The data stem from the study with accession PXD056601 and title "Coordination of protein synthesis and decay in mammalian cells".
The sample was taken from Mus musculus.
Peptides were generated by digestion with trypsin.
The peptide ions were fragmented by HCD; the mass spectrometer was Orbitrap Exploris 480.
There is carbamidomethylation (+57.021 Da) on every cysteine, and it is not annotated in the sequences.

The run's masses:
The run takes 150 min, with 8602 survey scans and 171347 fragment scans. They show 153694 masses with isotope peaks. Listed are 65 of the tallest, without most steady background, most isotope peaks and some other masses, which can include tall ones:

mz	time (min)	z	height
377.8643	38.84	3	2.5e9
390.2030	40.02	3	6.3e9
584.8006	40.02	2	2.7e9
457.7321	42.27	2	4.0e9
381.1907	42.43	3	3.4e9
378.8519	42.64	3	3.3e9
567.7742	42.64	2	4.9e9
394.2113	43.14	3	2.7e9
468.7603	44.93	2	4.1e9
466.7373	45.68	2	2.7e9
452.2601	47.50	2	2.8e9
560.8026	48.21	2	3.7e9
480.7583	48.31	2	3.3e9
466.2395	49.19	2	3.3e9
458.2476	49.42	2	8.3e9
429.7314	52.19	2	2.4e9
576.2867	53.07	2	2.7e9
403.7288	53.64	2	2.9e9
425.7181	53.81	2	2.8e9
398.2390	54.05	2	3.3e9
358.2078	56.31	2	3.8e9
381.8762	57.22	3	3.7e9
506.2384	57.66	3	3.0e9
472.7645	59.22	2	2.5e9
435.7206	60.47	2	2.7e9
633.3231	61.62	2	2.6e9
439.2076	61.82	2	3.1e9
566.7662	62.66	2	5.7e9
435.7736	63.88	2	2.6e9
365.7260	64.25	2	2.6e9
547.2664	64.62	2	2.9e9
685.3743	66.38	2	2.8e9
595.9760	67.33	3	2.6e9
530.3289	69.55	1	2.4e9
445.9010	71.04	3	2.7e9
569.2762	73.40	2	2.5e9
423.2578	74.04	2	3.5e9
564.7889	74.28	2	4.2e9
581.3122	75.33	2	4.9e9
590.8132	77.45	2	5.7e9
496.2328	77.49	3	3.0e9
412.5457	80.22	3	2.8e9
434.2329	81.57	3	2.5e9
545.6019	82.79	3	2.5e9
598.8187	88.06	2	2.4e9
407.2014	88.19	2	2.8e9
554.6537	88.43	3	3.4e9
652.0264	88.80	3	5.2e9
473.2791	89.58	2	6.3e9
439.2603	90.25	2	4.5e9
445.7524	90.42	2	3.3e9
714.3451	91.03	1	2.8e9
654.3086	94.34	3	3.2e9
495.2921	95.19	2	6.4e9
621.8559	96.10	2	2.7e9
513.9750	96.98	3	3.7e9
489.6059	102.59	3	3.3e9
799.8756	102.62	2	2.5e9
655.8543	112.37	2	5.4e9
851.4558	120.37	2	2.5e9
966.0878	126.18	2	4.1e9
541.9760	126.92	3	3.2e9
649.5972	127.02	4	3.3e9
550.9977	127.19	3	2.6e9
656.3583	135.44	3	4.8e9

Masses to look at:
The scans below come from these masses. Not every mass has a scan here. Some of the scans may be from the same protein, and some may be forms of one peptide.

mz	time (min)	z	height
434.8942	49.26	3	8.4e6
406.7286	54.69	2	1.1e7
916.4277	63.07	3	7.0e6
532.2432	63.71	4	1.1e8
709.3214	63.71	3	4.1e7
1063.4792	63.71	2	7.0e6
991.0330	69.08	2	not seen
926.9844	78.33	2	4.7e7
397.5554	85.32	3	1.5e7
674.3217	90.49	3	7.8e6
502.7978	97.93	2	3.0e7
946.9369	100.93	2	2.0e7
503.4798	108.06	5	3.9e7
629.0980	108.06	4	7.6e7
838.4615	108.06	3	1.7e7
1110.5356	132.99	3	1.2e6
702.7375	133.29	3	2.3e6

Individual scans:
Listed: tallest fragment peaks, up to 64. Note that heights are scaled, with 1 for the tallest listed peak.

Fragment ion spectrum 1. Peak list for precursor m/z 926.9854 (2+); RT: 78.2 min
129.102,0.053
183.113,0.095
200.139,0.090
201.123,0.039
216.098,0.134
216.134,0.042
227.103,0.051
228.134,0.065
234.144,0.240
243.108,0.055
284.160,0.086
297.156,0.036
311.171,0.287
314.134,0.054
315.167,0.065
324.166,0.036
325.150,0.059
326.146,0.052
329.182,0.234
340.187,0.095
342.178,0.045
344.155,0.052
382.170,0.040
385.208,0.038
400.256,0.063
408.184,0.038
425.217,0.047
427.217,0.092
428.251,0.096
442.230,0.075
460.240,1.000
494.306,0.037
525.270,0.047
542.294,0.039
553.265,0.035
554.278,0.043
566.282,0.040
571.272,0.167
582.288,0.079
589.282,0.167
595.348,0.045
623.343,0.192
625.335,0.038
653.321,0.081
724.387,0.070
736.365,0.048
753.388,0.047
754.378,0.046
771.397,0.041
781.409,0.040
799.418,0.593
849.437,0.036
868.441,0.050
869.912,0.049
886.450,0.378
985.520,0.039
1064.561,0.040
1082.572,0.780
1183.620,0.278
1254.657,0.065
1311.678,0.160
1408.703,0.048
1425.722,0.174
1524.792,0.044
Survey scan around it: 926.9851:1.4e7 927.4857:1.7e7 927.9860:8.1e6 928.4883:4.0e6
Labelled peaks:
* 129.102 = y1-H2O
* 183.113 = b2-H2O
* 200.139 = QV-CO internal
* 201.123 = b2
* 216.098 = SQ internal
* 216.134 = y2-H2O
* 227.103 = EP internal
* 228.134 = QV internal
* 234.144 = y2
* 243.108 = NGA internal
* 284.160 = PVS internal
* 297.156 = SQV-H2O internal
* 311.171 = b3-H2O
* 314.134 = PES internal
* 315.167 = SQV internal
* 329.182 = b3
* 340.187 = PIE internal
* 342.178 = QVN internal
* 344.155 = NGAT internal
* 385.208 = TPVS internal
* 400.256 = a4
* 427.217 = SPIE internal
* 428.251 = b4
* 442.230 = y4-H2O
* 460.240 = y4
* 525.270 = b5-NH3
* 542.294 = b5
* 566.282 = PIEPE internal
* 571.272 = y5-H2O
* 582.288 = b6-NH3
* 589.282 = y5
* 623.343 = PVSPIE internal
* 653.321 = b7-NH3
* 753.388 = b8-H2O
* 754.378 = b8-NH3
* 771.397 = b8
* 781.409 = y7-H2O
* 799.418 = y7
* 886.450 = y8
* 985.520 = y9
* 1064.561 = y10-H2O
* 1082.572 = y10
* 1183.620 = y11
* 1254.657 = y12
* 1311.678 = y13
* 1408.703 = y14-NH3
* 1425.722 = y14
* 1524.792 = y15
Top hit: LSQVNGATPVSPIEPESK
Chance of being right: 0.99
Alternative assignments: none

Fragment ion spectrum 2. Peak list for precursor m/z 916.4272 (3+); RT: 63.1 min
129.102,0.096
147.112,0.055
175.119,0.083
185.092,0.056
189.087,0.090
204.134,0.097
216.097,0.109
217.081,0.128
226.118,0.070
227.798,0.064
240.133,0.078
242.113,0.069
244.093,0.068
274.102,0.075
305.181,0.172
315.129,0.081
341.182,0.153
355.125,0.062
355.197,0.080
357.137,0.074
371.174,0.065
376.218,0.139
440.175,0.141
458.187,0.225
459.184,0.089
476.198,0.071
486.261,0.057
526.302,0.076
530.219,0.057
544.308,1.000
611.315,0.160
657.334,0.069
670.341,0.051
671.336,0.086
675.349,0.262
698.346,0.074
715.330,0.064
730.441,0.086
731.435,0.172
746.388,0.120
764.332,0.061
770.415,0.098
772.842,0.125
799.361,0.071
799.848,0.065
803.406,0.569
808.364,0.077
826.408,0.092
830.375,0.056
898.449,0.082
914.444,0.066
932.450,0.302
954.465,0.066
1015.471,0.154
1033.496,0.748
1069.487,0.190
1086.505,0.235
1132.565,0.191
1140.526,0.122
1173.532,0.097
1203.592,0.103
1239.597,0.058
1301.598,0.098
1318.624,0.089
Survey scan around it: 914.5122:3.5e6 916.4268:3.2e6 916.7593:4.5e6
Labelled peaks:
* 129.102 = y1-H2O
* 147.112 = y1
* 189.087 = a2
* 204.134 = y2
* 216.097 = SQ internal
* 217.081 = b2
* 240.133 = PAA internal
* 244.093 = QD internal
* 274.102 = b3
* 305.181 = y3
* 315.129 = QDA internal
* 341.182 = PAAT internal
* 355.197 = PEK internal
* 357.137 = b4-H2O
* 371.174 = AMPA internal
* 376.218 = y4
* 458.187 = b5-H2O
* 459.184 = SQQD internal
* 476.198 = b5
* 526.302 = y6-H2O
* 544.308 = y6
* 611.315 = PEKNAA internal
* 657.334 = y7-H2O
* 675.349 = y7
* 715.330 = b14++
* 746.388 = y8
* 764.332 = b15-NH3++
* 772.842 = b15++
* 799.361 = b16-H2O++
* 799.848 = b16-NH3++
* 803.406 = y9
* 808.364 = b16++
* 914.444 = y10-H2O
* 932.450 = y10
* 1015.471 = b10
* 1033.496 = y11
* 1069.487 = b11-NH3
* 1086.505 = b11
* 1132.565 = y12
* 1173.532 = b12
* 1203.592 = y13
* 1301.598 = b13
* 1318.624 = y14
Top hit: SEGTTPEKNAASQQDAVTEGAMPAATGK
Chance of being right: 0.99
Alternative assignments: none

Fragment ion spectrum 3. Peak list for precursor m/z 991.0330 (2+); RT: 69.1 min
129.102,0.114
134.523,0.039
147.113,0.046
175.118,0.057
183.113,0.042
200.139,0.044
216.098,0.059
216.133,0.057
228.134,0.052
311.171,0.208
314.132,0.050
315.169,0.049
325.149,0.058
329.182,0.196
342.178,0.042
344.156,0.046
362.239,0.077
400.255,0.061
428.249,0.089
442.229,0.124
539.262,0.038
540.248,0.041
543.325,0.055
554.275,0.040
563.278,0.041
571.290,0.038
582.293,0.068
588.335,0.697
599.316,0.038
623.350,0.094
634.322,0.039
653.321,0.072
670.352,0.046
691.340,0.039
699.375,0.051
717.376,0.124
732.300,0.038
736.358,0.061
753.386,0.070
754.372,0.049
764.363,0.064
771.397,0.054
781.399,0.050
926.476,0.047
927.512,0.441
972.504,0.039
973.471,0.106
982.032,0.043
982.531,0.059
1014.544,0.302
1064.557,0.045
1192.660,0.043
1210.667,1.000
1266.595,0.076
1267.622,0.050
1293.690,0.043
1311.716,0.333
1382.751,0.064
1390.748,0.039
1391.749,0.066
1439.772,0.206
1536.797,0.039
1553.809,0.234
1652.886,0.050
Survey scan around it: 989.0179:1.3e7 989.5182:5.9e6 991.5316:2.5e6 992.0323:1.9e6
Relative to scan 1, this peptide measures about 128.10 Da heavier. The peaks in common include that scan's b3, b4 and b8. Moved by the same mass: scan 1's y2 to 362.239 (y3 here), y4 to 588.335 (y5 here), y5 to 717.376 (y6 here), y7 to 927.512 (y8 here), y8 to 1014.544 (y9 here).
Labelled peaks:
* 129.102 = y1-H2O
* 147.113 = y1
* 183.113 = b2-H2O
* 200.139 = QV-CO internal
* 216.098 = SQ internal
* 216.133 = SK internal
* 228.134 = QV internal
* 311.171 = b3-H2O
* 314.132 = PES internal
* 329.182 = b3
* 342.178 = QVN internal
* 344.156 = NGAT internal
* 362.239 = y3
* 400.255 = a4
* 428.249 = b4
* 442.229 = PESK internal
* 582.293 = b6-NH3
* 588.335 = y5
* 599.316 = b6
* 653.321 = b7-NH3
* 670.352 = b7
* 717.376 = y6
* 753.386 = b8-H2O
* 754.372 = b8-NH3
* 771.397 = b8
* 927.512 = y8
* 982.032 = parent-H2O++
* 982.531 = parent-H2O++ iso1
* 1014.544 = y9
* 1192.660 = y11-H2O
* 1210.667 = y11
* 1311.716 = y12
* 1382.751 = y13
* 1439.772 = y14
* 1536.797 = y15-NH3
* 1553.809 = y15
* 1652.886 = y16
Top hit: LSQVNGATPVSPIEPESKK
Chance of being right: 0.99
Alternative assignments: none

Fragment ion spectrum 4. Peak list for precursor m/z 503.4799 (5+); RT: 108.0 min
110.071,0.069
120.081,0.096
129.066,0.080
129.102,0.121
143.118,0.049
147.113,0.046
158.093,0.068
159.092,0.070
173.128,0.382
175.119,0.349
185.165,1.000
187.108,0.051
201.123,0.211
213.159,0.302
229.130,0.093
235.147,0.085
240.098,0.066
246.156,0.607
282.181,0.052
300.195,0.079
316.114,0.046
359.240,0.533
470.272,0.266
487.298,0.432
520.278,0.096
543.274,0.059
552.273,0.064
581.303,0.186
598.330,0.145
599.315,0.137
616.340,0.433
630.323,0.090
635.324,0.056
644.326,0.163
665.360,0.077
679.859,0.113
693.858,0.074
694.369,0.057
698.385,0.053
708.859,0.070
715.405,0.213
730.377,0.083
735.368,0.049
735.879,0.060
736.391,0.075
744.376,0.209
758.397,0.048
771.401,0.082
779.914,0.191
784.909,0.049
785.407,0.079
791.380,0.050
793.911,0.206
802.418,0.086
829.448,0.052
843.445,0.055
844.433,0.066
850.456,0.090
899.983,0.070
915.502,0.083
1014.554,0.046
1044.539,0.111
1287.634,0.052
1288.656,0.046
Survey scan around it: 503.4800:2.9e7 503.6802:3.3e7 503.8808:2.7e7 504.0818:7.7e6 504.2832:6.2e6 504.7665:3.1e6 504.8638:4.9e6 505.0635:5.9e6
Labelled peaks:
* 110.071 = imm(H)
* 158.093 = y1-NH3
* 173.128 = SL-CO internal
* 175.119 = y1
* 185.165 = a2
* 187.108 = VS internal
* 201.123 = SL internal
* 213.159 = b2
* 229.130 = y2-NH3
* 246.156 = y2
* 282.181 = b3-H2O
* 300.195 = b3
* 316.114 = DEA internal
* 359.240 = y3
* 470.272 = y4-NH3
* 487.298 = y4
* 598.330 = y5-H2O
* 599.315 = y5-NH3
* 616.340 = y5
* 693.858 = y12++
* 698.385 = y6-NH3
* 715.405 = y6
* 850.456 = b15++
* 899.983 = b16++
* 1014.554 = b9
Top hit: LVSLVDHLHLEKDEAVVEQIAR
Chance of being right: 0.99
Alternative assignments: none

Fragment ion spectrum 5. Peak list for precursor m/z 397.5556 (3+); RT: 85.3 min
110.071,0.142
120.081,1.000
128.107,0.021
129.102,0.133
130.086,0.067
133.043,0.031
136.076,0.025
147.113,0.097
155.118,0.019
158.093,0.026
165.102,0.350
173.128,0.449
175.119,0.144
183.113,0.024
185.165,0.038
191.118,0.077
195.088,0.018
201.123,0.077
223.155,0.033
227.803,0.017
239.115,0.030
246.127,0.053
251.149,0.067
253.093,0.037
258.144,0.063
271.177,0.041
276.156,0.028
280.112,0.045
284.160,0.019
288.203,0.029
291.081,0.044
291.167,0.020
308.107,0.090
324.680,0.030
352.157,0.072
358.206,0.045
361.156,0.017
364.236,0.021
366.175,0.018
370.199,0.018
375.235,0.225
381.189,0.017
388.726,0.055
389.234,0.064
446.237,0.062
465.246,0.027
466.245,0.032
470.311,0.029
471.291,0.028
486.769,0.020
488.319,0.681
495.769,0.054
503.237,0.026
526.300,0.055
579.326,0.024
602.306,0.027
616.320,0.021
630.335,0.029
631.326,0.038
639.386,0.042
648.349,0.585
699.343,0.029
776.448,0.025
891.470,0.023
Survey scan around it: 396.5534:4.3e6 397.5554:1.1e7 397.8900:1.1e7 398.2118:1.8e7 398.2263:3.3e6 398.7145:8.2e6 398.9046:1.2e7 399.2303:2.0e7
Labelled peaks:
* 110.071 = imm(H)
* 129.102 = y1-H2O
* 130.086 = y1-NH3
* 147.113 = y1
* 173.128 = a2
* 183.113 = b2-H2O
* 201.123 = b2
* 258.144 = y2-H2O
* 276.156 = y2
* 364.236 = LHL internal
* 366.175 = DHL internal
* 388.726 = y6++
* 389.234 = y3
* 446.237 = y7++
* 465.246 = LVDH internal
* 486.769 = y8-H2O++
* 495.769 = y8++
* 503.237 = DHLH internal
* 526.300 = y4
* 639.386 = y5
* 776.448 = y6
* 891.470 = y7
Top hit: SLVDHLHLEK
Chance of being right: 0.99
Alternative assignments: none

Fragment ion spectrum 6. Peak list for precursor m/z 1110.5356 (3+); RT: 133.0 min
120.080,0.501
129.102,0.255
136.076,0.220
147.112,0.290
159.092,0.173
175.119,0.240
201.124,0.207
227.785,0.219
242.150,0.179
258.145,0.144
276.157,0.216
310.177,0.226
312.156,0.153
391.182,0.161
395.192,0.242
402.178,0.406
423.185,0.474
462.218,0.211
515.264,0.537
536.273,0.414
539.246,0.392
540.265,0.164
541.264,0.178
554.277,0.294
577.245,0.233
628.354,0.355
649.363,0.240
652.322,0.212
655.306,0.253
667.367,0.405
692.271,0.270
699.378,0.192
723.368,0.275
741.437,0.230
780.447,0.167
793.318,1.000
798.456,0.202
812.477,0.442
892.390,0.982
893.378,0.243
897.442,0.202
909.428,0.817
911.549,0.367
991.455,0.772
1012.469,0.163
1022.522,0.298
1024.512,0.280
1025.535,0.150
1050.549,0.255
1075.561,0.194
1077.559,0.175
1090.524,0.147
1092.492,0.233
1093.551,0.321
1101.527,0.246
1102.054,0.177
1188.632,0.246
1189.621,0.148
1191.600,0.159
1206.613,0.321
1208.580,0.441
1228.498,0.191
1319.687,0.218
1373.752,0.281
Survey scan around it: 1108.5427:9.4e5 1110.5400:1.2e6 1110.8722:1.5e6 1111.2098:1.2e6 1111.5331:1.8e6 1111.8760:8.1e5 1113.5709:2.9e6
Labelled peaks:
* 129.102 = y1-H2O
* 147.112 = y1
* 258.145 = y2-H2O
* 276.157 = y2
* 391.182 = y3
* 402.178 = b3
* 462.218 = y4
* 515.264 = b4
* 541.264 = PVTNE internal
* 577.245 = y5
* 628.354 = b5
* 692.271 = y6
* 741.437 = b6
* 793.318 = y7
* 812.477 = b7
* 892.390 = y8
* 991.455 = y9
* 1090.524 = y10
Top hit: CLQLILAVLSPVTNEDEDDNVVVTDDADEK
Chance of being right: 0.99
Alternative assignments: none

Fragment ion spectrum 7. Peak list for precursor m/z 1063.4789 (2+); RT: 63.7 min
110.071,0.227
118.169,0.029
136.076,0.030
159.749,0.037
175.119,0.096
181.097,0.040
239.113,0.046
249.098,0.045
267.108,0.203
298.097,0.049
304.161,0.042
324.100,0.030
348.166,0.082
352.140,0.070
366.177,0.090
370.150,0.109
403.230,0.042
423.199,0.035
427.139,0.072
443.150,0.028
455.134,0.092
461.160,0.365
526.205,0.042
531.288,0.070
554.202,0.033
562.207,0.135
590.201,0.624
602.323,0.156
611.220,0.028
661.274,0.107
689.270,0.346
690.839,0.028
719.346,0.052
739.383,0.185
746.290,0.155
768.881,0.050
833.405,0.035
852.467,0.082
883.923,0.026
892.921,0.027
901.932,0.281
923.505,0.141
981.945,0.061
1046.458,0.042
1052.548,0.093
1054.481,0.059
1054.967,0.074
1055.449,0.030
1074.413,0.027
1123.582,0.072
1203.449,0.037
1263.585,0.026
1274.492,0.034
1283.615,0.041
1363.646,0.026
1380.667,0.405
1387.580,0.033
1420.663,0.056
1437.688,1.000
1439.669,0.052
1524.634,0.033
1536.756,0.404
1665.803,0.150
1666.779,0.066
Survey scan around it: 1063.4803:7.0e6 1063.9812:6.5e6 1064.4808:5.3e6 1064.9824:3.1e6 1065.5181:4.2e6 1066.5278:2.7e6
Labelled peaks:
* 110.071 = imm(H)
* 136.076 = imm(Y)
* 175.119 = y1
* 239.113 = HE-CO internal
* 249.098 = HE-H2O internal
* 267.108 = HE internal
* 298.097 = CH internal
* 304.161 = y2
* 324.100 = b2
* 348.166 = HEV-H2O internal
* 366.177 = HEV internal
* 403.230 = y3
* 423.199 = HEVG internal
* 427.139 = CHE internal
* 443.150 = b3-H2O
* 461.160 = b3
* 526.205 = CHEV internal
* 531.288 = y4
* 562.207 = a4
* 590.201 = b4
* 602.323 = y5
* 661.274 = a5
* 689.270 = b5
* 690.839 = y12++
* 719.346 = y13++
* 739.383 = y6
* 746.290 = b6
* 768.881 = y14++
* 833.405 = y15++
* 852.467 = y7
* 892.921 = y16-H2O++
* 901.932 = y16++
* 923.505 = y8
* 981.945 = y17++
* 1052.548 = y9
* 1054.481 = parent-H2O++
* 1054.967 = parent-NH3++
* 1074.413 = b9
* 1123.582 = y10
* 1203.449 = b10
* 1274.492 = b11
* 1283.615 = y11
* 1363.646 = y12-NH3
* 1380.667 = y12
* 1387.580 = b12
* 1420.663 = y13-NH3
* 1437.688 = y13
* 1524.634 = b13
* 1536.756 = y14
* 1665.803 = y15
Top hit: YCHEVGPCAEALHAQVER
Chance of being right: 0.99
Alternative assignments: none

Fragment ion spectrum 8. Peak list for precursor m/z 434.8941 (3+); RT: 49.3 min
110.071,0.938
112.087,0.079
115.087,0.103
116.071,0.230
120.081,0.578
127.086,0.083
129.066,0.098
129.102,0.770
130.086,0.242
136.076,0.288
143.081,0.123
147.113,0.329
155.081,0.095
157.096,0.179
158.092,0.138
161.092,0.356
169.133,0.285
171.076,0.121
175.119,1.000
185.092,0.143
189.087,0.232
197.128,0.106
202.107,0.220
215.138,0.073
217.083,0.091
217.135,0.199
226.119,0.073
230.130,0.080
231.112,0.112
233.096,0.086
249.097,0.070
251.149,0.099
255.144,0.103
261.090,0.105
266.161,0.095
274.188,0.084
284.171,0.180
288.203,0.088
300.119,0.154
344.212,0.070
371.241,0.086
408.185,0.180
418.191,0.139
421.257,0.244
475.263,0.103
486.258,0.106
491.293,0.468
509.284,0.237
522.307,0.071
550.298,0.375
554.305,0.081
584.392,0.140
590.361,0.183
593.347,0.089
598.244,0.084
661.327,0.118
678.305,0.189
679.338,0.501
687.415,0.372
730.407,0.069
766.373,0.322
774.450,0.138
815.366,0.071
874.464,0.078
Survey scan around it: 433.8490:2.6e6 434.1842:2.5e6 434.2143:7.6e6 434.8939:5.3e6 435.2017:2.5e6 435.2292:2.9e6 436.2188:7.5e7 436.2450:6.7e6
Labelled peaks:
* 112.087 = imm(R-NH3)
* 157.096 = a2
* 158.092 = y1-NH3
* 175.119 = y1
* 185.092 = b2
* 300.119 = b3
* 344.212 = y6++
* 491.293 = y4
* 590.361 = y5
* 598.244 = b6-H2O
* 687.415 = y6
* 774.450 = y7
Top hit: PSDTQSPVSTKR
Chance of being right: 0.99
Alternative assignments: none

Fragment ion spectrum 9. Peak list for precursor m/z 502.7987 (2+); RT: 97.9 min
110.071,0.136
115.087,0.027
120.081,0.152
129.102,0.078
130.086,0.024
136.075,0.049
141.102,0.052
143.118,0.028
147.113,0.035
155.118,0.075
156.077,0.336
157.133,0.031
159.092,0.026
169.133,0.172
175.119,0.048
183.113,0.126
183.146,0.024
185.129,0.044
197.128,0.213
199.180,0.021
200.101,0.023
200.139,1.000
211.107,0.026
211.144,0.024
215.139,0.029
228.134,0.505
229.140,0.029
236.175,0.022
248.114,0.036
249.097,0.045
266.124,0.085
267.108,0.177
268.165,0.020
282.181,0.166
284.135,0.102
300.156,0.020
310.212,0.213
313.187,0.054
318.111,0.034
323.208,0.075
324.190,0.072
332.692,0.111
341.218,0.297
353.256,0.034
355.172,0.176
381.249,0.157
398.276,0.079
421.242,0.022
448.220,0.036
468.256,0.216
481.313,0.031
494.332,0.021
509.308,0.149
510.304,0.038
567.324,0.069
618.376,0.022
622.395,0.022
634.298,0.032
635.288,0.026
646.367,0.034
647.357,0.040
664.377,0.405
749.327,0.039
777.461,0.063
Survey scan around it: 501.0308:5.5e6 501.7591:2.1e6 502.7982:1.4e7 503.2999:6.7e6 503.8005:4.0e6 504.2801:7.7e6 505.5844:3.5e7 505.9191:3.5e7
Labelled peaks:
* 110.071 = imm(H)
* 156.077 = y1
* 157.133 = LA-CO internal
* 169.133 = PV-CO internal
* 185.129 = LA internal
* 197.128 = PV internal
* 200.101 = AQ internal
* 200.139 = a2
* 211.107 = b2-NH3
* 211.144 = LP internal
* 228.134 = b2
* 266.124 = y2-H2O
* 267.108 = y2-NH3
* 284.135 = y2
* 310.212 = LPV internal
* 313.187 = LAQ internal
* 323.208 = b3-H2O
* 324.190 = b3-NH3
* 332.692 = y6++
* 341.218 = b3
* 355.172 = y3
* 381.249 = PVLA internal
* 421.242 = b4-NH3
* 468.256 = y4
* 509.308 = PVLAQ internal
* 567.324 = y5
* 647.357 = y6-NH3
* 664.377 = y6
* 777.461 = y7
Top hit: NLLPVLAQH
Chance of being right: 0.99
Alternative assignments: none

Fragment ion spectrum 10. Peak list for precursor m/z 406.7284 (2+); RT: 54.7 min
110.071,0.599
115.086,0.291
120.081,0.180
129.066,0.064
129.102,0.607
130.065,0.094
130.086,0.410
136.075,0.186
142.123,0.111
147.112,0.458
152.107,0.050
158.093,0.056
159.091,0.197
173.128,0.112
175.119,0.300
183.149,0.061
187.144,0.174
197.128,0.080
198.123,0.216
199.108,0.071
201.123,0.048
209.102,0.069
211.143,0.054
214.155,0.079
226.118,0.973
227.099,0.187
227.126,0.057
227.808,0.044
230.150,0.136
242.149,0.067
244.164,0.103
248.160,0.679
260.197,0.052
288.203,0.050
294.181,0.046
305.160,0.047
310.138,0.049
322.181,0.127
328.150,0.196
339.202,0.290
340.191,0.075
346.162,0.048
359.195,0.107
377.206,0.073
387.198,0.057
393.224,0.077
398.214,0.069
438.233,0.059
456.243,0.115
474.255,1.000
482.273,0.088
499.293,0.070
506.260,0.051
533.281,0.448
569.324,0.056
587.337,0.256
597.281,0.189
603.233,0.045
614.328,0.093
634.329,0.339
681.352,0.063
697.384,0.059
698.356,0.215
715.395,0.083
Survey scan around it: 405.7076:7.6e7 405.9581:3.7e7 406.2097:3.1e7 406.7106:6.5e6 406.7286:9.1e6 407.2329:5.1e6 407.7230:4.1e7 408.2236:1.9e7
Labelled peaks:
* 129.102 = y1-H2O
* 130.086 = y1-NH3
* 147.112 = y1
* 183.149 = IP-CO internal
* 198.123 = a2
* 211.143 = IP internal
* 214.155 = QI-CO internal
* 226.118 = b2
* 230.150 = y2-H2O
* 242.149 = QI internal
* 248.160 = y2
* 310.138 = PET-H2O internal
* 328.150 = PET internal
* 339.202 = b3
* 359.195 = y3-H2O
* 377.206 = y3
* 398.214 = parent-NH3++
* 456.243 = y4-H2O
* 474.255 = y4
* 569.324 = y5-H2O
* 587.337 = y5
* 697.384 = y6-H2O
* 715.395 = y6
Top hit: PQIPETK
Chance of being right: 0.99
Alternative assignments: none

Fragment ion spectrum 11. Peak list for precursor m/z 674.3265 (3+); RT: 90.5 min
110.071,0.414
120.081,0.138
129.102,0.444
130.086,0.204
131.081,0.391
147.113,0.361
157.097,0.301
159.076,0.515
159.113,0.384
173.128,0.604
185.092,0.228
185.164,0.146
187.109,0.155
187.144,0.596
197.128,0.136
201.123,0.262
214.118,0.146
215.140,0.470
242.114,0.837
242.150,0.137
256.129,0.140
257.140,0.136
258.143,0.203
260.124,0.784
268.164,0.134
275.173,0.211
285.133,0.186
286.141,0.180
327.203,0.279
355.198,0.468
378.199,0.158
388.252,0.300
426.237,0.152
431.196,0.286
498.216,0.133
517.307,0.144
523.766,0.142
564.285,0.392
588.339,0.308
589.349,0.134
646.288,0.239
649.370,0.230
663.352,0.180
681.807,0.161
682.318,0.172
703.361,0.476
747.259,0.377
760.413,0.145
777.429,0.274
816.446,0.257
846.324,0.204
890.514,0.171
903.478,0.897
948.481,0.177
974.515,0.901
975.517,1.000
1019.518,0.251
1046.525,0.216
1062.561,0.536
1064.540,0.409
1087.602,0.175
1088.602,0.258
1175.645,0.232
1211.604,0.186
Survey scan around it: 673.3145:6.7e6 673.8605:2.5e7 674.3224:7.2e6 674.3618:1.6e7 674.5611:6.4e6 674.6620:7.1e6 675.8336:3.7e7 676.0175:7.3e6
Labelled peaks:
* 129.102 = y1-H2O
* 130.086 = y1-NH3
* 147.113 = y1
* 157.097 = a2
* 185.092 = b2
* 256.129 = b3
* 649.370 = y5
* 747.259 = b7
* 777.429 = y6
* 846.324 = b8
* 890.514 = y7
* 1062.561 = y9
* 1175.645 = y10
Top hit: SPAESCDVLGDIQTCIKK
Chance of being right: 0.99
Alternative assignments: none
Further peaks fit a co-eluting peptide: SATLASIDAELQK [z=2] - b2 159.076, b3 260.124, y2 275.173, y3 388.252, y5 588.339, y6 703.361, y7 816.446, y8 903.478, y9 974.515, y10 1087.602

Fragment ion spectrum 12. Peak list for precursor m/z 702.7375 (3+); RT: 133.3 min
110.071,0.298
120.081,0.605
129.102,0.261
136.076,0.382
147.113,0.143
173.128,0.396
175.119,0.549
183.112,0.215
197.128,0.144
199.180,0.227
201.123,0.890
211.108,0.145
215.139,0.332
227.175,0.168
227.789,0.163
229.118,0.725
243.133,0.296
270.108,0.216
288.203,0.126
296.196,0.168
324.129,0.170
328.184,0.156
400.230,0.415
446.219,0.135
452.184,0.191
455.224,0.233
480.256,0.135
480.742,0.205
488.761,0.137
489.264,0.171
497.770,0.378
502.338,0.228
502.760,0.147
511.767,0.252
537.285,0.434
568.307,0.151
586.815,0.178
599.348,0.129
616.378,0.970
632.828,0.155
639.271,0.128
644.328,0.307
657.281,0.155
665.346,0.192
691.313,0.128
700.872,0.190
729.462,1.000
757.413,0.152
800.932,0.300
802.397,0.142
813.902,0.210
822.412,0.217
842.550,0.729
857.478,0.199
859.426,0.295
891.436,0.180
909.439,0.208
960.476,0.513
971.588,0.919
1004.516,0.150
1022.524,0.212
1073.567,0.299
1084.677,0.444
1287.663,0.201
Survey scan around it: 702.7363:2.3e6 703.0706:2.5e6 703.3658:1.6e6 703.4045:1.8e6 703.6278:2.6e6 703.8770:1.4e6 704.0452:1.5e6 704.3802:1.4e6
Labelled peaks:
* 110.071 = imm(H)
* 173.128 = LS-CO internal
* 175.119 = y1
* 183.112 = LS-H2O internal
* 197.128 = TL-H2O internal
* 199.180 = IL-CO internal
* 201.123 = LS internal
* 215.139 = TL internal
* 227.175 = IL internal
* 243.133 = EL internal
* 288.203 = y2
* 324.129 = b3
* 446.219 = b8-H2O++
* 452.184 = b4
* 455.224 = b8++
* 502.338 = y4
* 502.760 = b9-H2O++
* 511.767 = b9++
* 568.307 = b10++
* 599.348 = y5-NH3
* 616.378 = y5
* 632.828 = b11++
* 691.313 = b6-H2O
* 729.462 = y6
* 822.412 = b7
* 842.550 = y7
* 891.436 = b8-H2O
* 909.439 = b8
* 971.588 = y8
* 1004.516 = b9-H2O
* 1022.524 = b9
* 1084.677 = y9
Top hit: GEHQKELSILELLNTLLR
Chance of being right: 0.99
Alternative assignments: none

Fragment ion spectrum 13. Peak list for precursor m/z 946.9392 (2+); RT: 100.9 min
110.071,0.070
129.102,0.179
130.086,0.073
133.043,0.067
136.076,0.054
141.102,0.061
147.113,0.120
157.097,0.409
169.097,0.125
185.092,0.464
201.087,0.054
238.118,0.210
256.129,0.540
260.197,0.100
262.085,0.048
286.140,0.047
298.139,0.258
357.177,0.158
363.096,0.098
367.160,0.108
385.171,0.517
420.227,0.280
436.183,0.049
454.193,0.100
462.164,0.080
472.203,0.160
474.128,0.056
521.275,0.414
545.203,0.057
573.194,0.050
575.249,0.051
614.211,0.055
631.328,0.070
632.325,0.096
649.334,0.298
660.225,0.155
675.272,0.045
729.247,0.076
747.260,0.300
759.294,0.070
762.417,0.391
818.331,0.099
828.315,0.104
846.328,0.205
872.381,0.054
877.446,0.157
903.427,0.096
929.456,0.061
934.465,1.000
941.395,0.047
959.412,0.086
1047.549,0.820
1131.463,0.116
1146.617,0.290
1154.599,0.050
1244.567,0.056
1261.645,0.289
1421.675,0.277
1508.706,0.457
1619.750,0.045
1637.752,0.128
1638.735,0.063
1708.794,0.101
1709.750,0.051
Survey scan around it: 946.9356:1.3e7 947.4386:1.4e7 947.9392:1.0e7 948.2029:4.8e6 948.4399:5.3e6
Relative to scan 11, the neutral mass is about 128.09 Da lighter. Shared peaks include scan 11's b2, b3, b7, b8 and y1. Shifted by that mass: scan 11's y5 to 521.275 (y4 here), y6 to 649.334 (y5 here), y7 to 762.417 (y6 here), y9 to 934.465 (y8 here), y10 to 1047.549 (y9 here).
Labelled peaks:
* 129.102 = y1-H2O
* 130.086 = y1-NH3
* 133.043 = imm(C(cam))
* 141.102 = PA-CO internal
* 147.113 = y1
* 157.097 = a2
* 169.097 = PA internal
* 185.092 = b2
* 201.087 = AE internal
* 238.118 = b3-H2O
* 256.129 = b3
* 260.197 = y2
* 262.085 = TC internal
* 286.140 = LGD internal
* 298.139 = PAE internal
* 357.177 = a4
* 363.096 = SCD internal
* 367.160 = b4-H2O
* 385.171 = b4
* 420.227 = y3
* 454.193 = b5-H2O
* 462.164 = SCDV internal
* 472.203 = b5
* 521.275 = y4
* 545.203 = PAESC internal
* 631.328 = y11++
* 649.334 = y5
* 660.225 = PAESCD internal
* 729.247 = b7-H2O
* 747.260 = b7
* 762.417 = y6
* 818.331 = a8
* 828.315 = b8-H2O
* 846.328 = b8
* 877.446 = y7
* 903.427 = y16++
* 934.465 = y8
* 941.395 = b9-H2O
* 959.412 = b9
* 1047.549 = y9
* 1131.463 = b11
* 1146.617 = y10
* 1261.645 = y11
* 1421.675 = y12
* 1508.706 = y13
* 1619.750 = y14-H2O
* 1637.752 = y14
* 1708.794 = y15
Top hit: SPAESCDVLGDIQTCIK
Chance of being right: 0.99
Alternative assignments: none

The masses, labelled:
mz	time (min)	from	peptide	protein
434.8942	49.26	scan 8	PSDTQSPVSTKR	Mybbp1a
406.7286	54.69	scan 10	PQIPETK	Mybbp1a
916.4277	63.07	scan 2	SEGTTPEKNAASQQDAVTEGAMPAATGK	Mybbp1a
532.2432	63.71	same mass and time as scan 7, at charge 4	YCHEVGPCAEALHAQVER	Mybbp1a
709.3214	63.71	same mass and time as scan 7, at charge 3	YCHEVGPCAEALHAQVER	Mybbp1a
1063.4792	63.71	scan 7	YCHEVGPCAEALHAQVER	Mybbp1a
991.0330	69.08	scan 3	LSQVNGATPVSPIEPESKK	Mybbp1a
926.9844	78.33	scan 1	LSQVNGATPVSPIEPESK	Mybbp1a
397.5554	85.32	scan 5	SLVDHLHLEK	Mybbp1a
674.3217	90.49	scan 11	SPAESCDVLGDIQTCIKK	Mybbp1a
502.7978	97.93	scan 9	NLLPVLAQH	Mybbp1a
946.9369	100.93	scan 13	SPAESCDVLGDIQTCIK	Mybbp1a
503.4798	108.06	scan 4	LVSLVDHLHLEKDEAVVEQIAR	Mybbp1a
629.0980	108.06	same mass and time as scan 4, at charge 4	LVSLVDHLHLEKDEAVVEQIAR	Mybbp1a
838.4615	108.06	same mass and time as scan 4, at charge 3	LVSLVDHLHLEKDEAVVEQIAR	Mybbp1a
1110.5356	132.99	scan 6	CLQLILAVLSPVTNEDEDDNVVVTDDADEK	Mybbp1a
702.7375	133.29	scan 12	GEHQKELSILELLNTLLR	Mybbp1a

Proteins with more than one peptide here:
- Scans 1, 2, 3, 4, 5, 6, 7, 8, 9, 10, 11, 12 and 13: 13 peptides of Myb-binding protein 1A (Mybbp1a, Q7TPV4). These scans cover residues 454-475, 490-496, 607-624, 683-712, 889-906, 1006-1014, 1074-1091, 1159-1170, 1187-1214 and 1270-1288 of its 1344 residues.